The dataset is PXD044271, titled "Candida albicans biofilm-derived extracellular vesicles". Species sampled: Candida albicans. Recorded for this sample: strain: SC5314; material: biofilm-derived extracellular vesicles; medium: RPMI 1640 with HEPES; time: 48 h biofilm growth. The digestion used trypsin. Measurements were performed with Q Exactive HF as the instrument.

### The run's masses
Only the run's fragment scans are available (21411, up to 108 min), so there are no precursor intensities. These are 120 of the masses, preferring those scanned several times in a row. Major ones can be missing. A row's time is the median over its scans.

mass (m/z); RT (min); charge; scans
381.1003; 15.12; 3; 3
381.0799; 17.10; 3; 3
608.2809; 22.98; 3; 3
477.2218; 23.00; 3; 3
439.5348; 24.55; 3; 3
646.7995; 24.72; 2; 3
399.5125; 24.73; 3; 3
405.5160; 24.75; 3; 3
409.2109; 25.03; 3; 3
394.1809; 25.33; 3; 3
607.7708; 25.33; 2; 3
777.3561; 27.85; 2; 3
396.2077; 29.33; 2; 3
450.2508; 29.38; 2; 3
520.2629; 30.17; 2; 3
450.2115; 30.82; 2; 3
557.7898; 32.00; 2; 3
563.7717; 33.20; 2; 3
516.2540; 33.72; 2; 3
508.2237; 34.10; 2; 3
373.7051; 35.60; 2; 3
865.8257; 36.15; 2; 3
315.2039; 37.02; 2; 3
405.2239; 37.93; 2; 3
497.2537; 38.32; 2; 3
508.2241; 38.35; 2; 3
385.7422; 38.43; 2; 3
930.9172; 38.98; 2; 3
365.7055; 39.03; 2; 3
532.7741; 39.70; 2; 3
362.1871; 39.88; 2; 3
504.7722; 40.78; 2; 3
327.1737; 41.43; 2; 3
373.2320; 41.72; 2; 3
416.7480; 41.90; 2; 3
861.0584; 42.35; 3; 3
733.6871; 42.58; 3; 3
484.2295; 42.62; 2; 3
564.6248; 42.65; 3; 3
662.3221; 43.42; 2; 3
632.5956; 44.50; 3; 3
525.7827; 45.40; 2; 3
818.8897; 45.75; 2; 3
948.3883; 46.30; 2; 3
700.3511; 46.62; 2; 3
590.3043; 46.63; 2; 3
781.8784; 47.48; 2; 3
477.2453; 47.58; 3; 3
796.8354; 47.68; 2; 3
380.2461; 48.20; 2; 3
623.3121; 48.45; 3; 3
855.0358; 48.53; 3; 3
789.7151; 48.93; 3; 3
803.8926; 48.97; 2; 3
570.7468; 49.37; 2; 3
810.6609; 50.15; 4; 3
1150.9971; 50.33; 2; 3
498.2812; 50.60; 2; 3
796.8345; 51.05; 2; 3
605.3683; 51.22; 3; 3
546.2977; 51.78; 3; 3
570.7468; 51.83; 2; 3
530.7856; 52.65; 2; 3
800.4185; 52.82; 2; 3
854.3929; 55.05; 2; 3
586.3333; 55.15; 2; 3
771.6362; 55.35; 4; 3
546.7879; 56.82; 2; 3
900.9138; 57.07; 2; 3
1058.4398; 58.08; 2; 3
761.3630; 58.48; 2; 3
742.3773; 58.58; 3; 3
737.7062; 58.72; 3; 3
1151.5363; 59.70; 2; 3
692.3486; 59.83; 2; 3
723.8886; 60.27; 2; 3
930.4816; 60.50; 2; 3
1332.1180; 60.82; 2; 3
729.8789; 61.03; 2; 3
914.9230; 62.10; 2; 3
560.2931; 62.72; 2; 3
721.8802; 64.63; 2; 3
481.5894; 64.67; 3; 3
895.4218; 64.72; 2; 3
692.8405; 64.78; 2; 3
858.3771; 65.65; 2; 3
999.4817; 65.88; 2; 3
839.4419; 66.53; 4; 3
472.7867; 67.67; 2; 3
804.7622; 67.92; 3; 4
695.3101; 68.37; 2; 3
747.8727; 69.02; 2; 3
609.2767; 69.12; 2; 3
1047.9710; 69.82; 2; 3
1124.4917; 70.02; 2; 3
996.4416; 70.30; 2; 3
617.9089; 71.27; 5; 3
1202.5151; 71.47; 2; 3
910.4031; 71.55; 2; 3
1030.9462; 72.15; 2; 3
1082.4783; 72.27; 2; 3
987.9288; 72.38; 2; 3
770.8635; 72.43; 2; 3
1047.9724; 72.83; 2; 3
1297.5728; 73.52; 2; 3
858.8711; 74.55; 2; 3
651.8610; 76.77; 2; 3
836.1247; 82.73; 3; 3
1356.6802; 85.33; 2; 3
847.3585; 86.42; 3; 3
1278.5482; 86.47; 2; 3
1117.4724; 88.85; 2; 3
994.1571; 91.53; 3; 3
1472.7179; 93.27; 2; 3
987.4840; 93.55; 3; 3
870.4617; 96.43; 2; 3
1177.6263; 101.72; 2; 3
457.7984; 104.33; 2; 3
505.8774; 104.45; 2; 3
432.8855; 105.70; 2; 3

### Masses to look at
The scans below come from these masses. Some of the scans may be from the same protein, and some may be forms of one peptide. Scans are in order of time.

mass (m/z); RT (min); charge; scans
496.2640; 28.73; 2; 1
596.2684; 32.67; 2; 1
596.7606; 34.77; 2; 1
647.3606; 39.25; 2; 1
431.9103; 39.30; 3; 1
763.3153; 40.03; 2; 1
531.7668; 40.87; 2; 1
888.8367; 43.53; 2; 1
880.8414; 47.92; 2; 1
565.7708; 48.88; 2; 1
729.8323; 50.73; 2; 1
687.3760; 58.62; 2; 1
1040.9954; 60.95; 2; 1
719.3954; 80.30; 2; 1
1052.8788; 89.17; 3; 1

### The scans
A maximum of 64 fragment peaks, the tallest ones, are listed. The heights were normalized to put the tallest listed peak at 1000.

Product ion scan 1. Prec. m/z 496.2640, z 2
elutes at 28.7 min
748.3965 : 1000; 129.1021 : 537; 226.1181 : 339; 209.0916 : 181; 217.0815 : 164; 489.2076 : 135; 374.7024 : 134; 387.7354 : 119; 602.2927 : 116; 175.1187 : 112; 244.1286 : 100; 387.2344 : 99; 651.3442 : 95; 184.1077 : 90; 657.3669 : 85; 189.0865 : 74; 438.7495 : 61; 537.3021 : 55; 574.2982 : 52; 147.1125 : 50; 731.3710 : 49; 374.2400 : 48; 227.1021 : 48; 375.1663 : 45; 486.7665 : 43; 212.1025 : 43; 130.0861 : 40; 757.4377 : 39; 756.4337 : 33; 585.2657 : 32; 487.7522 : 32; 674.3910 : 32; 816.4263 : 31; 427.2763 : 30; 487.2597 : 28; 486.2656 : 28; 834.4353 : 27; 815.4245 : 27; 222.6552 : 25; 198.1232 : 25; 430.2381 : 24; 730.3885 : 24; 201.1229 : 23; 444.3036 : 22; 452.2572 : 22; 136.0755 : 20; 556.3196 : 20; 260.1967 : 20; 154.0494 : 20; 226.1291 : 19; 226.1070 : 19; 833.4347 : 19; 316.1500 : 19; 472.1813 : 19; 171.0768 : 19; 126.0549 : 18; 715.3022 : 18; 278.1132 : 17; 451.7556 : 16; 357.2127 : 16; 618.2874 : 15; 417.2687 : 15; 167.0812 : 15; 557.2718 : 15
Sequence: DKPNYNIK
Conf.: confident
Alternatives: none
From: Secreted beta-glucosidase SIM1 (SIM1, Q5AKU5)
Interpreted peaks:
y1-H2O 129.10
y1-NH3 130.09
Imm-Y 136.08
y1 147.11
int. PN-CO 184.11
int. PN 212.10
b2-H2O 226.12
b2-NH3 227.10
b2 244.13
y2 260.20
int. NY 278.11
y3-NH3 357.21
y3 374.24
y6^2 374.70
int. PNY 375.17
y7-NH3^2 430.24
y7^2 438.75
p-H2O^2 487.26
p-NH3^2 487.75
int. PNYN 489.21
y4 537.30
int. PNYNI 602.29
b5 618.29
y5 651.34
b6-NH3 715.30
y6-NH3 731.37
y6 748.40

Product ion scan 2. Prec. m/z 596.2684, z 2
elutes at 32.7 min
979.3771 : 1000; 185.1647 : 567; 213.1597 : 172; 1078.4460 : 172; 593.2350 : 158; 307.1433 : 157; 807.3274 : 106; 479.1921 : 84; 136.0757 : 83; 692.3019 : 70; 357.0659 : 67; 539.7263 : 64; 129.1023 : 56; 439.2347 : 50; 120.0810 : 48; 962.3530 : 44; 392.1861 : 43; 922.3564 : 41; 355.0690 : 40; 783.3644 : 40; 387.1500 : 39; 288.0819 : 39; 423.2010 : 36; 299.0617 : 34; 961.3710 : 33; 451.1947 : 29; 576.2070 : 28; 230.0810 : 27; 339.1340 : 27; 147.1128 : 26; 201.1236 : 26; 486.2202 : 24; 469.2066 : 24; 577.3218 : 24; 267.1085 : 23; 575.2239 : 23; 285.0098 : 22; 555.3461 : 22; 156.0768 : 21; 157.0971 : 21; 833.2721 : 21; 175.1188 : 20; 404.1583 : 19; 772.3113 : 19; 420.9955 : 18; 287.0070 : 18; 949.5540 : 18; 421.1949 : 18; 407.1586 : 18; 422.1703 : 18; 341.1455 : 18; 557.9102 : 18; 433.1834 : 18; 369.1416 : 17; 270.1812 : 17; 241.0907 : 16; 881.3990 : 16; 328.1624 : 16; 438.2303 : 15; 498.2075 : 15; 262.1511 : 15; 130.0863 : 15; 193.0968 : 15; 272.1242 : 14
Sequence: IVGDDVNGDC[Carbamidomethyl]K
Conf.: confident
Alternatives: none
From: Secreted beta-glucosidase SIM1 (SIM1, Q5AKU5)
Interpreted peaks:
y1-H2O 129.10
y1-NH3 130.09
y1 147.11
int. VG 157.10
a2 185.16
b2 213.16
b3 270.18
int. VGD 272.12
int. GDD 288.08
y2 307.14
int. VGDD 387.15
y3-H2O 404.16
y3 422.17
y4 479.19
y10^2 539.73
y5-H2O 575.22
y5-NH3 576.21
y5 593.24
y6 692.30
y7 807.33
y8 922.36
y9-H2O 961.37
y9-NH3 962.35
y9 979.38
y10 1078.45

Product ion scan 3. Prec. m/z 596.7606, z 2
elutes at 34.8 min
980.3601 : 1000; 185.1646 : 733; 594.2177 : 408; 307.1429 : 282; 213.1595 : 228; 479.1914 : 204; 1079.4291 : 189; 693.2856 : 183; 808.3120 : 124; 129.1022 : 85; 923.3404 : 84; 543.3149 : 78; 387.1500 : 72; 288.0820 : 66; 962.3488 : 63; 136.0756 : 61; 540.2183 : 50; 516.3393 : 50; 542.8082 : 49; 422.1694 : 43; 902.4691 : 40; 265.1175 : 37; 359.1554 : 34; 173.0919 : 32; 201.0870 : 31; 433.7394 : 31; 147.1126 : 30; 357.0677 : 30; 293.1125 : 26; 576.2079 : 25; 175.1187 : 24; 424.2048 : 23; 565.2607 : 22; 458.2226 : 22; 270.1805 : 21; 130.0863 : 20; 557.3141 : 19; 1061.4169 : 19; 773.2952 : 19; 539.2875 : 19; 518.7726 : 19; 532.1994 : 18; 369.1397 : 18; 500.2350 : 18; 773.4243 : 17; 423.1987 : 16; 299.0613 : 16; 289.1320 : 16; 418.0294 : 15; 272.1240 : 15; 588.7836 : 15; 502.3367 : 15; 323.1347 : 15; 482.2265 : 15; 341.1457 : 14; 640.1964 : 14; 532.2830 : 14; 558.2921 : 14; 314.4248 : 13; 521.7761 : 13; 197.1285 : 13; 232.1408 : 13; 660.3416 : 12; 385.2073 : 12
Against scan 2, this peptide measures about 0.98 Da heavier. Recurring here: that scan's b2, b3, y1, y2, y3 and y4. Shifted by that mass: scan 2's y5 to 594.22, y6 to 693.29, y7 to 808.31, y8 to 923.34, y9 to 980.36.
Sequence: IVGDDVN[Deamidated]GDC[Carbamidomethyl]K
Conf.: confident
Alternatives: none
From: Secreted beta-glucosidase SIM1 (SIM1, Q5AKU5)
Interpreted peaks:
y1-H2O 129.10
y1-NH3 130.09
y1 147.11
a2 185.16
b2 213.16
b3 270.18
int. VGD 272.12
int. GDD 288.08
y2-H2O 289.13
y2 307.14
b4 385.21
int. VGDD 387.15
y3 422.17
y4 479.19
b5-H2O 482.23
b5 500.24
y10^2 540.22
y5-H2O 576.21
y5 594.22
y6 693.29
y7 808.31
y8 923.34
y9-H2O 962.35
y9 980.36
y10-H2O 1061.42
y10 1079.43

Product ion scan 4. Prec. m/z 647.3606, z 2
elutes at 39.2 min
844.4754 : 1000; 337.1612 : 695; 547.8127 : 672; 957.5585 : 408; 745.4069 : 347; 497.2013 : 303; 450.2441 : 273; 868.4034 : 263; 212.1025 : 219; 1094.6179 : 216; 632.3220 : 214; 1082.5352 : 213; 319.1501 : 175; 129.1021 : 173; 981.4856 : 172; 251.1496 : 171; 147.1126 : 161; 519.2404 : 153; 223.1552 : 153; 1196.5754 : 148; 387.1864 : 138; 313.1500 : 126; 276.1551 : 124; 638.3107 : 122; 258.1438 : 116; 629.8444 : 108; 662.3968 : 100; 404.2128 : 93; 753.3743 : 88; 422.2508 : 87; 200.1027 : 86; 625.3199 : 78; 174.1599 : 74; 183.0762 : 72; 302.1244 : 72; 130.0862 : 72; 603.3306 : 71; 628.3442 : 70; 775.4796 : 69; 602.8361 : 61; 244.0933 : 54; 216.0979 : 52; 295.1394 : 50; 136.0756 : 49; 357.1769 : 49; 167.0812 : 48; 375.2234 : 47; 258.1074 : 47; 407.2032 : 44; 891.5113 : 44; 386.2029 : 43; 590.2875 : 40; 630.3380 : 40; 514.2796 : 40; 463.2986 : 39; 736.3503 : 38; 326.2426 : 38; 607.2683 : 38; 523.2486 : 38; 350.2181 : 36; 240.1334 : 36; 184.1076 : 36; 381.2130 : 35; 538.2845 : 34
Sequence: AQHIVILDQEK
Conf.: confident
Alternatives: none
From: Small ribosomal subunit protein eS25 (RPS25B, A0A1D8PNQ6)
Interpreted peaks:
y1-H2O 129.10
y1-NH3 130.09
y1 147.11
b2-NH3 183.08
b2 200.10
int. DQ-CO 216.10
int. HI-CO 223.16
int. DQ 244.09
int. HI 251.15
int. QE 258.11
y2-H2O 258.14
y2 276.16
b3-H2O 319.15
int. IVI 326.24
b3 337.16
int. HIV 350.22
int. LDQ 357.18
y3-H2O 386.20
y3-NH3 387.19
y3 404.21
a4 422.25
b4 450.24
int. HIVI 463.30
y4 519.24
y9^2 547.81
y10-H2O^2 602.84
y10-NH3^2 603.33
y5 632.32
b6 662.40
y6 745.41
b7 775.48
y7 844.48
y8 957.56
y9 1094.62

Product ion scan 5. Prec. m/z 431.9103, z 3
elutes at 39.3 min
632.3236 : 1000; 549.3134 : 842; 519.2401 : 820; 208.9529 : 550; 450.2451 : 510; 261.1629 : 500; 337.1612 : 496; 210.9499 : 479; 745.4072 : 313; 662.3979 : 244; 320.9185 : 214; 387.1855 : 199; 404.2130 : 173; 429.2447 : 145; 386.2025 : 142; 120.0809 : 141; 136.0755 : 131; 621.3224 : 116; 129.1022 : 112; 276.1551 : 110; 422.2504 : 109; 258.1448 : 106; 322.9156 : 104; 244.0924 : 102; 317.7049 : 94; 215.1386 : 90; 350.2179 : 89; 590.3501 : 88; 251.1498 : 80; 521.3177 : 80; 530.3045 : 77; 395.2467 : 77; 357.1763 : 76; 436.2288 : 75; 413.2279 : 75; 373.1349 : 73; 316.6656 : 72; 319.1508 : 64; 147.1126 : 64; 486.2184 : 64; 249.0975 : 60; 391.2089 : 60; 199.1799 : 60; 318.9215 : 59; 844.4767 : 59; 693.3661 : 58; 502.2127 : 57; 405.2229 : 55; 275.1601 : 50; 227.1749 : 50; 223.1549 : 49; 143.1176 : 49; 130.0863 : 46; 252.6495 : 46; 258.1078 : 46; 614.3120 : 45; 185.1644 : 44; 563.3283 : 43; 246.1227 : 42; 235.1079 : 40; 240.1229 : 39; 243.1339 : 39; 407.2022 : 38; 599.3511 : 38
The same neutral mass as scan 4, at another charge and at about the same time. The peaks in common include that scan's b6, y1, y2, y3, y4, y5, y6 and y7.
Sequence: AQHIVILDQEK
Conf.: confident
Alternatives: none
From: Small ribosomal subunit protein eS25 (RPS25B, A0A1D8PNQ6)
Interpreted peaks:
y1-H2O 129.10
y1-NH3 130.09
y1 147.11
int. IL-CO 199.18
int. HI-CO 223.15
int. IL 227.17
int. DQ 244.09
int. HI 251.15
int. QE 258.11
y2-H2O 258.14
b5^2 275.16
y2 276.16
y5^2 316.67
b3-H2O 319.15
b3 337.16
int. HIV 350.22
int. LDQ 357.18
int. DQE 373.13
y3-H2O 386.20
y3-NH3 387.19
y3 404.21
a4 422.25
b4 450.25
int. LDQE 486.22
y4-NH3 502.21
y4 519.24
a5 521.32
b5 549.31
y5-H2O 614.31
y5 632.32
b6 662.40
y6 745.41
y7 844.48

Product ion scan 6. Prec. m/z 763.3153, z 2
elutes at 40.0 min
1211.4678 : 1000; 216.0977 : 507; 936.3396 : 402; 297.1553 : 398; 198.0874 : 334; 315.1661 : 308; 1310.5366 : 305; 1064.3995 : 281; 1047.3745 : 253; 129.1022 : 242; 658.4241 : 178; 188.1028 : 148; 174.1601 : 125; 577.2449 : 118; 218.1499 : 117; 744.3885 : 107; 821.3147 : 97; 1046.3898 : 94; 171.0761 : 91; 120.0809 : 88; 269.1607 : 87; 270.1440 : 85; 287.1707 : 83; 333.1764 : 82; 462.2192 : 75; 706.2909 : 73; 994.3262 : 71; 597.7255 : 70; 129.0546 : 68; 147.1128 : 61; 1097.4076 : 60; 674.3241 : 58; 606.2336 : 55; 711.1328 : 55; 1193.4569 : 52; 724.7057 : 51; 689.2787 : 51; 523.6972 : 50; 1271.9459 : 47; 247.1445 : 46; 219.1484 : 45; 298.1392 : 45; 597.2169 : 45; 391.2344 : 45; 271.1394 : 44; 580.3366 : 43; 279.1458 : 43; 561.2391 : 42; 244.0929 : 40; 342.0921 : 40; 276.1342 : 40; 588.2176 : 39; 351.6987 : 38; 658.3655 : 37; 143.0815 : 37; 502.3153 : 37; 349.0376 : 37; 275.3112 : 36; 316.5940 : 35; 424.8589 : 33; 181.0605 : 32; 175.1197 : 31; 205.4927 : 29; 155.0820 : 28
Sequence: NTVFQDDEDEDAK
Conf.: confident
Alternatives: none
From: E3 ubiquitin ligase complex SCF subunit (SKP1, Q59WE2)
Interpreted peaks:
Imm-F 120.08
y1-H2O 129.10
y1 147.11
a2 188.10
b2-H2O 198.09
b2 216.10
y2 218.15
int. VF-CO 219.15
int. QD 244.09
int. VF 247.14
int. FQ 276.13
a3 287.17
b3-H2O 297.16
b3-NH3 298.14
b3 315.17
y3 333.18
y4 462.22
y9-H2O^2 523.70
y5 577.24
y10-NH3^2 597.73
y10^2 606.23
y6 706.29
y7 821.31
y8 936.34
b10 1193.46
y10 1211.47
y11 1310.54

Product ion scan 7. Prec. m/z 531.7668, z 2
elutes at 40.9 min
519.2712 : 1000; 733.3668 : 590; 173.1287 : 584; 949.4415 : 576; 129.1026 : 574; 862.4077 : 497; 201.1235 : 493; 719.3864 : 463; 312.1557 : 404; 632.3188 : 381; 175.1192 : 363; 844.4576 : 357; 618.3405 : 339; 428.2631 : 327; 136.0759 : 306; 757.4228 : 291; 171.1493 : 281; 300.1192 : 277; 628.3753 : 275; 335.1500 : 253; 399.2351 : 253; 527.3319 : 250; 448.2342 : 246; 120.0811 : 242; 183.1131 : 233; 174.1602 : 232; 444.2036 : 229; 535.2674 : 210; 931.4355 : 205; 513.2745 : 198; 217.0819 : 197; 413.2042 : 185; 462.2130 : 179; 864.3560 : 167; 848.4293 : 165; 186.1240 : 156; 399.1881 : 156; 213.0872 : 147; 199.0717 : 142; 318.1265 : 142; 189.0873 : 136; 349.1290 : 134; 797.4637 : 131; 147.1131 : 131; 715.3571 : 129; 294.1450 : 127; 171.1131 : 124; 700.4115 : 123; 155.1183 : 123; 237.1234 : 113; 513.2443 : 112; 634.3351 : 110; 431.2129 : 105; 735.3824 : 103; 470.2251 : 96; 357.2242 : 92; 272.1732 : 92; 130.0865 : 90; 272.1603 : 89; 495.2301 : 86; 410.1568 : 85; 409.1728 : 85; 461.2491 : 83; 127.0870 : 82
Sequence: ISEDVAIC[Carbamidomethyl]R
Conf.: confident
Alternatives: none
From: Secreted beta-glucosidase SIM1 (SIM1, Q5AKU5)
Interpreted peaks:
int. VA 171.11
a2 173.13
y1 175.12
b2-H2O 183.11
int. SE-CO 189.09
int. SE-H2O 199.07
b2 201.12
int. SE 217.08
b3-H2O 312.16
y2-NH3 318.13
y2 335.15
y3 448.23
y4 519.27
y5 618.34
y6-H2O 715.36
y6 733.37
y7 862.41
y8-H2O 931.44
y8 949.44

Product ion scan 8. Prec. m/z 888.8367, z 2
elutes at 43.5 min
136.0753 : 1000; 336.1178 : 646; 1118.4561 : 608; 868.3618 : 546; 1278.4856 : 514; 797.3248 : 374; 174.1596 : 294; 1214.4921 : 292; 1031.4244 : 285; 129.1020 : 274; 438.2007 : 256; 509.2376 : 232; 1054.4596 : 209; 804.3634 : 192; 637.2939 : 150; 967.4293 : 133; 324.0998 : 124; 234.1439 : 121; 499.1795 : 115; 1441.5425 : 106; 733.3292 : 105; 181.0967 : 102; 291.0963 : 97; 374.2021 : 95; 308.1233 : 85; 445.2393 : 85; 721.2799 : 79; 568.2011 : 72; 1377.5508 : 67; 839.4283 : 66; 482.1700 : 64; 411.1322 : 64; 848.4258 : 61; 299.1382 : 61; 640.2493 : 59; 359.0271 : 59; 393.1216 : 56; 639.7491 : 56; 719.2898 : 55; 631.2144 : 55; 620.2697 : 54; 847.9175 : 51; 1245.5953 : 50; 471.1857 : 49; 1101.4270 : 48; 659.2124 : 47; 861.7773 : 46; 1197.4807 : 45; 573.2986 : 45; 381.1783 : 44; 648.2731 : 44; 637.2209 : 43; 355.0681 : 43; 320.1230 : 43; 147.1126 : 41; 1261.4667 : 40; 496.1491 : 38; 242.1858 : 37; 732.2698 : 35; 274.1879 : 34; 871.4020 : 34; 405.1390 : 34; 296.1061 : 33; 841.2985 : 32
Sequence: DGYYC[Carbamidomethyl]SYAC[Carbamidomethyl]QAGM[Oxidation]SK
Conf.: confident
Alternatives: none
From: Secreted beta-glucosidase SIM1 (SIM1, Q5AKU5)
Interpreted peaks:
y1-H2O 129.10
Imm-Y 136.08
y1 147.11
y2 234.14
int. YC[Carbamidomethyl]-CO 296.11
a3 308.12
int. YC[Carbamidomethyl] 324.10
b3 336.12
y4-CH4SO 374.20
y3 381.18
int. YC[Carbamidomethyl]S-H2O 393.12
int. YC[Carbamidomethyl]S 411.13
y4 438.20
y5-CH4SO 445.24
a4 471.19
int. C[Carbamidomethyl]SYA 482.17
b4 499.18
y5 509.24
y6-CH4SO 573.30
y6-NH3 620.27
a5 631.21
y6 637.29
y11^2 639.75
y11^2+i 640.25
b5 659.21
y12^2 721.28
y7-CH4SO 733.33
y7 797.32
y8-CH4SO 804.36
y8 868.36
y9-CH4SO 967.43
y9 1031.42
y10-CH4SO 1054.46
y10-NH3 1101.43
y10 1118.46
y11-CH4SO 1214.49
y11-NH3 1261.47
y11 1278.49
y12-CH4SO 1377.55
y12 1441.54

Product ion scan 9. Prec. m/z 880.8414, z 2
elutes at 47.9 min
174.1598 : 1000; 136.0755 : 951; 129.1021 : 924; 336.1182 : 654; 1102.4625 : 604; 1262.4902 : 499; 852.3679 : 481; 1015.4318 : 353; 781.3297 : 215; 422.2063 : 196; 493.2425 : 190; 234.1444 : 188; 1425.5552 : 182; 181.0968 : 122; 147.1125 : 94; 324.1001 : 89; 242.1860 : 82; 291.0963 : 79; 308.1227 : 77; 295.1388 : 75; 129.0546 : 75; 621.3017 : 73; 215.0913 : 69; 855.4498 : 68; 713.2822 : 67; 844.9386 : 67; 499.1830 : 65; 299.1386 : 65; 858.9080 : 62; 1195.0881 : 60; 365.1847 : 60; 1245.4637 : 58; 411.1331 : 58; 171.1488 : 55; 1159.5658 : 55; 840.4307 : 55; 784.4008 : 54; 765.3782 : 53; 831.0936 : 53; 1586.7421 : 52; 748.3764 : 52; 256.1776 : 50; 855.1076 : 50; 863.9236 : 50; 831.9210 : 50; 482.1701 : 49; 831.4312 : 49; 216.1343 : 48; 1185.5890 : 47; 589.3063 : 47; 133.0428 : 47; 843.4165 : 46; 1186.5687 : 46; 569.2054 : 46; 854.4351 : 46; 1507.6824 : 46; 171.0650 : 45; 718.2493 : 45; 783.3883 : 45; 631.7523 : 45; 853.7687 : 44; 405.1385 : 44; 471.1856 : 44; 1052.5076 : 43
Against scan 8, the neutral mass is about 15.99 Da lighter. Recurring here: scan 8's b3, b4, y1 and y2. Moved by the same mass: scan 8's y3 to 365.18, y4 to 422.21, y5 to 493.24, y6 to 621.30, y7 to 781.33.
Sequence: DGYYC[Carbamidomethyl]SYAC[Carbamidomethyl]QAGMSK
Conf.: confident
Alternatives: none
From: Secreted beta-glucosidase SIM1 (SIM1, Q5AKU5)
Interpreted peaks:
y1-H2O 129.10
Imm-C(cam) 133.04
Imm-Y 136.08
y1 147.11
y2-H2O 216.13
y2 234.14
a3 308.12
int. YC[Carbamidomethyl] 324.10
b3 336.12
y3 365.18
int. YC[Carbamidomethyl]S 411.13
y4 422.21
a4 471.19
int. C[Carbamidomethyl]SYA 482.17
y5 493.24
b4 499.18
y6 621.30
y11^2 631.75
y12^2 713.28
y7 781.33
y8 852.37
y9 1015.43
y10 1102.46
y11-NH3 1245.46
y11 1262.49
y12 1425.56

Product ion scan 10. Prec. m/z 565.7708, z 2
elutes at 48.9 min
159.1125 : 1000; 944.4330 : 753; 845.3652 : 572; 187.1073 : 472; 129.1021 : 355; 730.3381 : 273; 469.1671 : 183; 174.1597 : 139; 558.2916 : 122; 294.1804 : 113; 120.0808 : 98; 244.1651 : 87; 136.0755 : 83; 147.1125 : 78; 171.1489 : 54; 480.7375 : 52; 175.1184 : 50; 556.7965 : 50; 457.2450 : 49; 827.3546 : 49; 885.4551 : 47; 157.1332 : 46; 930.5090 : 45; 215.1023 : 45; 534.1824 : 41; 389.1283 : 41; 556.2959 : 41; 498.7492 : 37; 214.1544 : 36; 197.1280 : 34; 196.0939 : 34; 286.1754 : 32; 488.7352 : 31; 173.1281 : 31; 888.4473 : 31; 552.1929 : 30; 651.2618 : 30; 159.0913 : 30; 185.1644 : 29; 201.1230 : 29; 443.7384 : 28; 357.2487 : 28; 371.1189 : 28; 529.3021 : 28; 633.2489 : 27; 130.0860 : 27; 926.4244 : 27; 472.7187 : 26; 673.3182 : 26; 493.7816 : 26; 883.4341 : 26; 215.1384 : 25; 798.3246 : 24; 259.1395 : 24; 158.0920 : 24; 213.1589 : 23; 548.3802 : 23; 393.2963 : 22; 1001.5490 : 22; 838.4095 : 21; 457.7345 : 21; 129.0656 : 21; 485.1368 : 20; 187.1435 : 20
Sequence: SVVDGDTYFK
Conf.: confident
Alternatives: none
From: Secreted beta-glucosidase SIM1 (SIM1, Q5AKU5)
Interpreted peaks:
Imm-F 120.08
y1-H2O 129.10
y1-NH3 130.09
Imm-Y 136.08
y1 147.11
a2 159.11
b2 187.11
int. VD 215.10
b3 286.18
y2 294.18
int. DGDT 389.13
y3 457.25
y8^2 472.72
y4 558.29
y5 673.32
y6 730.34
y7-H2O 827.35
y7 845.37
y8-H2O 926.42
y8 944.43

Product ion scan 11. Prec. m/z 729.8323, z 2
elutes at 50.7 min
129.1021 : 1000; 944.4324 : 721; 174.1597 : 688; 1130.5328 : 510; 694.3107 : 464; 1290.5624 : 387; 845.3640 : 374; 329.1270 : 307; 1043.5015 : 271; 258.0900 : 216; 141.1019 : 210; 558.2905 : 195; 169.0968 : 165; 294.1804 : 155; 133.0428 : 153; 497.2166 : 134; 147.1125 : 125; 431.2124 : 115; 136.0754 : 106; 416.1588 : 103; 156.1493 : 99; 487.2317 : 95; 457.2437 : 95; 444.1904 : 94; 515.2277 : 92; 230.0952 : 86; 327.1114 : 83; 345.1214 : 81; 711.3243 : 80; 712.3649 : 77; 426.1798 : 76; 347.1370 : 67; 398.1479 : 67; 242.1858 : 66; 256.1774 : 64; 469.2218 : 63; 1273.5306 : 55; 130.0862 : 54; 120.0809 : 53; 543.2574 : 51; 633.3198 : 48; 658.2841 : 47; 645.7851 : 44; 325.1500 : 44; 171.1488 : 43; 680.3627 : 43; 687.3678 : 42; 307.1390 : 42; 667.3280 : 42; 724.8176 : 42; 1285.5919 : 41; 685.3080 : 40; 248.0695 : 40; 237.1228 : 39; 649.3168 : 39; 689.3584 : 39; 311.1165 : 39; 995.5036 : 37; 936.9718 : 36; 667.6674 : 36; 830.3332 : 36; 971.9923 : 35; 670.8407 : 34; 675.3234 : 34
Relative to scan 10, the neutral mass is about 328.12 Da heavier. Shared peaks include scan 10's y1, y2, y3, y4, y7 and y8. Moved by the same mass: that scan's b2 to 515.23 (b5 here).
Sequence: APC[Carbamidomethyl]SVVDGDTYFK
Conf.: confident
Alternatives: none
From: Secreted beta-glucosidase SIM1 (SIM1, Q5AKU5)
Interpreted peaks:
Imm-F 120.08
y1-H2O 129.10
y1-NH3 130.09
Imm-C(cam) 133.04
Imm-Y 136.08
a2 141.10
y1 147.11
b2 169.10
int. PC[Carbamidomethyl]-CO 230.10
int. C[Carbamidomethyl]S 248.07
int. PC[Carbamidomethyl] 258.09
y2 294.18
b3-H2O 311.12
int. PC[Carbamidomethyl]S-H2O 327.11
b3 329.13
int. PC[Carbamidomethyl]S 345.12
int. C[Carbamidomethyl]SV 347.14
b4-H2O 398.15
b4 416.16
int. PC[Carbamidomethyl]SV 444.19
y3 457.24
a5 487.23
b5-H2O 497.22
b5 515.23
int. PC[Carbamidomethyl]SVV 543.26
y4 558.29
y11^2 645.79
int. PC[Carbamidomethyl]SVVD 658.28
y12-H2O^2 685.31
y12^2 694.31
y7 845.36
y8 944.43
y9 1043.50
y10 1130.53
y11-NH3 1273.53
y11 1290.56

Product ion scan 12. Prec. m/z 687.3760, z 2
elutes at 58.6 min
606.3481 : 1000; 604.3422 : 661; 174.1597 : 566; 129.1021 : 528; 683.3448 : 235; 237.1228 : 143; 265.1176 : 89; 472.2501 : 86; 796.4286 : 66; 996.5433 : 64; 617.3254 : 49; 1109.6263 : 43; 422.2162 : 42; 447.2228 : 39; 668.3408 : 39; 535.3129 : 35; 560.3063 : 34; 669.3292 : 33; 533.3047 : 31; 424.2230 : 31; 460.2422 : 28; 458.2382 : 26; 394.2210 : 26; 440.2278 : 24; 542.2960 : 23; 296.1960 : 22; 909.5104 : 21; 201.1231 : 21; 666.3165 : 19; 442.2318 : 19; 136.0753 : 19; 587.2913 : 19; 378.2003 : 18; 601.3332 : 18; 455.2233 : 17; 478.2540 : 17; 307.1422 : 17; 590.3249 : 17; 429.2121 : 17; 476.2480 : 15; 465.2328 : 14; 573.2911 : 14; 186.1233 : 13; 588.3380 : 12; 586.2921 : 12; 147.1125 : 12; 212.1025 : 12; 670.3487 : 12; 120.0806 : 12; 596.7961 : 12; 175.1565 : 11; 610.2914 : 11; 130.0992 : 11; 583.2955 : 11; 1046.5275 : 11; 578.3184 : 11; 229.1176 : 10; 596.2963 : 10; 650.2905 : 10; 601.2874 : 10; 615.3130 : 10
Sequence: TYLSLIPNPNNK
Conf.: confident
Alternatives: none
From: Secreted beta-glucosidase SIM1 (SIM1, Q5AKU5)
Interpreted peaks:
y1-H2O 129.10
Imm-Y 136.08
y1 147.11
a2 237.12
b2 265.12
b3 378.20
b4-H2O 447.22
y4-NH3 455.22
b4 465.23
y4 472.25
b5-H2O 560.31
b5 578.32
y5 586.29
y6-NH3 666.32
y6 683.34
y7 796.43
y8 909.51
y9 996.54
y10 1109.63

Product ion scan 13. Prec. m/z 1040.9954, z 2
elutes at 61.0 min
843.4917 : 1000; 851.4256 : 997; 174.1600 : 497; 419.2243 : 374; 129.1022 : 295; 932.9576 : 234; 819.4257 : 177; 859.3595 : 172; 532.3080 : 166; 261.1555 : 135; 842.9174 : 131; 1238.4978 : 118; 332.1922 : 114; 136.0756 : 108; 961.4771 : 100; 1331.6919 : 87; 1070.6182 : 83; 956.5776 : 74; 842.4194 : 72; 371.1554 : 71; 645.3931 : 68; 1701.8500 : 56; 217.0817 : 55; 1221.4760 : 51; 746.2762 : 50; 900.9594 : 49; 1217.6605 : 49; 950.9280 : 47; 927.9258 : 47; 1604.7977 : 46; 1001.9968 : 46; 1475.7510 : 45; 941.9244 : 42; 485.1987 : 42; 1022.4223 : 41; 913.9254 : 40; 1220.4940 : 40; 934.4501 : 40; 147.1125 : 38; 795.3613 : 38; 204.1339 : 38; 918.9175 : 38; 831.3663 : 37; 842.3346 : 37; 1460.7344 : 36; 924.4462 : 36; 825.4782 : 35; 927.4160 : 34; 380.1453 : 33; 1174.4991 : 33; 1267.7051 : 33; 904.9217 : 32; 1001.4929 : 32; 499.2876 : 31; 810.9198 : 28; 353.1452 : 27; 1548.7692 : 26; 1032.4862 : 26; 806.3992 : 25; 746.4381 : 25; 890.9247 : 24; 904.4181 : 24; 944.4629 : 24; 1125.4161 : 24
Sequence: TDYPGSENM[Oxidation]NIPTLLSAGGK
Conf.: confident
Alternatives: none
From: Secreted beta-glucosidase SIM1 (SIM1, Q5AKU5)
Interpreted peaks:
y1-H2O 129.10
Imm-Y 136.08
y1 147.11
y2 204.13
b2 217.08
y3 261.16
y4 332.19
int. PGSE 371.16
b3 380.15
y5 419.22
int. PGSEN 485.20
y6 532.31
y7 645.39
y8 746.44
y17-CH4SO^2 819.43
y9-H2O 825.48
y17-H2O^2 842.42
y17-NH3^2 842.92
y9 843.49
y17^2 851.43
y18-CH4SO^2 900.96
y18-NH3^2 924.45
y18^2 932.96
y10 956.58
p-NH3^2 1032.49
y11 1070.62
b10 1125.42
b11-CH4SO 1174.50
y12 1217.66
b11-H2O 1220.49
b11-NH3 1221.48
b11 1238.50
y13-CH4SO 1267.71
y13 1331.69
y14 1460.73
y16 1604.80
y17 1701.85

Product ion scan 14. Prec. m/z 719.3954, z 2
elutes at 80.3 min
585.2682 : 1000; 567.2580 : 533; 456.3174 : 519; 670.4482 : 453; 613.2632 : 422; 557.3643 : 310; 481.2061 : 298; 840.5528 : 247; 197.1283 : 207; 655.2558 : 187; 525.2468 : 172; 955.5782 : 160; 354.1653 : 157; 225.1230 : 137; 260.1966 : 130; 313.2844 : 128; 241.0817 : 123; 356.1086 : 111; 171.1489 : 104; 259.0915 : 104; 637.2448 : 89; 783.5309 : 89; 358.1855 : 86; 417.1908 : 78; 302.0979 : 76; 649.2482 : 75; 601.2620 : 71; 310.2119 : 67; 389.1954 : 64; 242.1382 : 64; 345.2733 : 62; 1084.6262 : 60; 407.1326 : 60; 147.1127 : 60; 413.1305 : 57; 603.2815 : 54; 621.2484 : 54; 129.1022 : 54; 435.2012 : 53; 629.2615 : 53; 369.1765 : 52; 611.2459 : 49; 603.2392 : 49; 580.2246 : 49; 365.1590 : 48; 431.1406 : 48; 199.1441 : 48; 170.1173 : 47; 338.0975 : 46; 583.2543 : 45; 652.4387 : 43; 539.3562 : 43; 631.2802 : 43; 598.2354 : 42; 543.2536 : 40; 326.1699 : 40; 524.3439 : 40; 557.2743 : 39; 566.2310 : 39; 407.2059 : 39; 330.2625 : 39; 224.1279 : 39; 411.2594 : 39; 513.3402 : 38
Sequence: [Gln->pyro-Glu]-QLEEDGIITPVLK
Conf.: confident
Alternatives: none
From: Small ribosomal subunit protein eS25 (RPS25B, A0A1D8PNQ6)
Interpreted peaks:
y1-H2O 129.10
y1 147.11
a2 197.13
b2 225.12
y2 260.20
int. EDG 302.10
int. PVL 310.21
a3 326.17
b3 354.17
int. ITPV 411.26
int. EEDG 431.14
y4 456.32
y5-H2O 539.36
y5 557.36
b5-H2O 580.22
b5 598.24
b6-H2O 637.24
y6-H2O 652.44
b6 655.26
y6 670.45
y7 783.53
y8 840.55
y9 955.58
y10 1084.63

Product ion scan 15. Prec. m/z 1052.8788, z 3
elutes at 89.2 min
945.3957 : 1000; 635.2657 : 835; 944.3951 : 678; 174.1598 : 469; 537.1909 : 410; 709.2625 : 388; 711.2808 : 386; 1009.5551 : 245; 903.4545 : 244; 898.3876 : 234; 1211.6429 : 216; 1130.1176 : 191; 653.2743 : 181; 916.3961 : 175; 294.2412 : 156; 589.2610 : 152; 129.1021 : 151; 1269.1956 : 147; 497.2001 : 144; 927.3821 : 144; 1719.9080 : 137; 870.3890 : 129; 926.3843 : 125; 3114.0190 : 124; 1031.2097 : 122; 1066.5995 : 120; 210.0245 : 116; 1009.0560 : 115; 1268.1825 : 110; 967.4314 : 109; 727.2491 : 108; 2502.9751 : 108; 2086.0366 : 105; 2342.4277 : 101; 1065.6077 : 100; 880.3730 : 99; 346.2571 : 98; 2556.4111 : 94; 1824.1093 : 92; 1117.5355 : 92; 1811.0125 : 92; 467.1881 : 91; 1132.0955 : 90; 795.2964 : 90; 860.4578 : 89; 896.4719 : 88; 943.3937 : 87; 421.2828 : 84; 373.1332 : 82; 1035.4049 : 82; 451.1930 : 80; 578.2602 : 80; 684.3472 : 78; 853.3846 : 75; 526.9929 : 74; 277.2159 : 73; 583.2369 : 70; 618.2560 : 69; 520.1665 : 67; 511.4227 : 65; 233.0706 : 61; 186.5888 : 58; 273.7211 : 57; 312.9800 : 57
Sequence: VDQEM[Oxidation]LYEIILAANYLNIKPLLESGC[Carbamidomethyl]K selected as M+3
Conf.: fairly confident
Alternatives: none
From: E3 ubiquitin ligase complex SCF subunit (SKP1, Q59WE2)
Interpreted peaks:
y1-H2O 129.10
y4 451.19
y15^2 860.46
y8 903.45
y18^2 1009.06
y18^2+i 1009.56
y19^2 1065.61
y20^2 1130.12
y21^2 1211.64
y22^2 1268.18
y15 1719.91
b22-H2O 2556.41

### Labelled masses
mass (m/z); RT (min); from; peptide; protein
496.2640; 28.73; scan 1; DKPNYNIK; SIM1
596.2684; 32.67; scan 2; IVGDDVNGDC[Carbamidomethyl]K; SIM1
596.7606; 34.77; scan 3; IVGDDVN[Deamidated]GDC[Carbamidomethyl]K; SIM1
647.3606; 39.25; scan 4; AQHIVILDQEK; RPS25B
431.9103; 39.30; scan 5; AQHIVILDQEK; RPS25B
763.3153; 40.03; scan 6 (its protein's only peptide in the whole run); NTVFQDDEDEDAK; SKP1 (rests on one peptide)
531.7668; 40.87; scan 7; ISEDVAIC[Carbamidomethyl]R; SIM1
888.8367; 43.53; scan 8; DGYYC[Carbamidomethyl]SYAC[Carbamidomethyl]QAGM[Oxidation]SK; SIM1
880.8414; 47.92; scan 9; DGYYC[Carbamidomethyl]SYAC[Carbamidomethyl]QAGMSK; SIM1
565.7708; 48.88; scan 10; SVVDGDTYFK; SIM1
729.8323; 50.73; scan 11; APC[Carbamidomethyl]SVVDGDTYFK; SIM1
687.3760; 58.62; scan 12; TYLSLIPNPNNK; SIM1
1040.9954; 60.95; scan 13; TDYPGSENM[Oxidation]NIPTLLSAGGK; SIM1
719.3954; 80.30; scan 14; [Gln->pyro-Glu]-QLEEDGIITPVLK; RPS25B
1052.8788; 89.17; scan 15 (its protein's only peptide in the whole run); VDQEM[Oxidation]LYEIILAANYLNIKPLLESGC[Carbamidomethyl]K selected as M+3; SKP1 (rests on one peptide)

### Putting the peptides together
- Scans 1, 2, 3, 7, 8, 9, 10, 11, 12 and 13: 8 peptides of Secreted beta-glucosidase SIM1 (SIM1, Q5AKU5). These scans cover residues 162-176, 224-265 and 314-344 of its 372 residues.
- Scans 4, 5 and 14: 2 peptides of Small ribosomal subunit protein eS25 (RPS25B, A0A1D8PNQ6). These scans cover residues 36-46 and 82-94 of its 105 residues.
- Scans 6 and 15: 2 peptides of E3 ubiquitin ligase complex SCF subunit (SKP1, Q59WE2). These scans cover residues 69-81 and 96-122 of its 164 residues.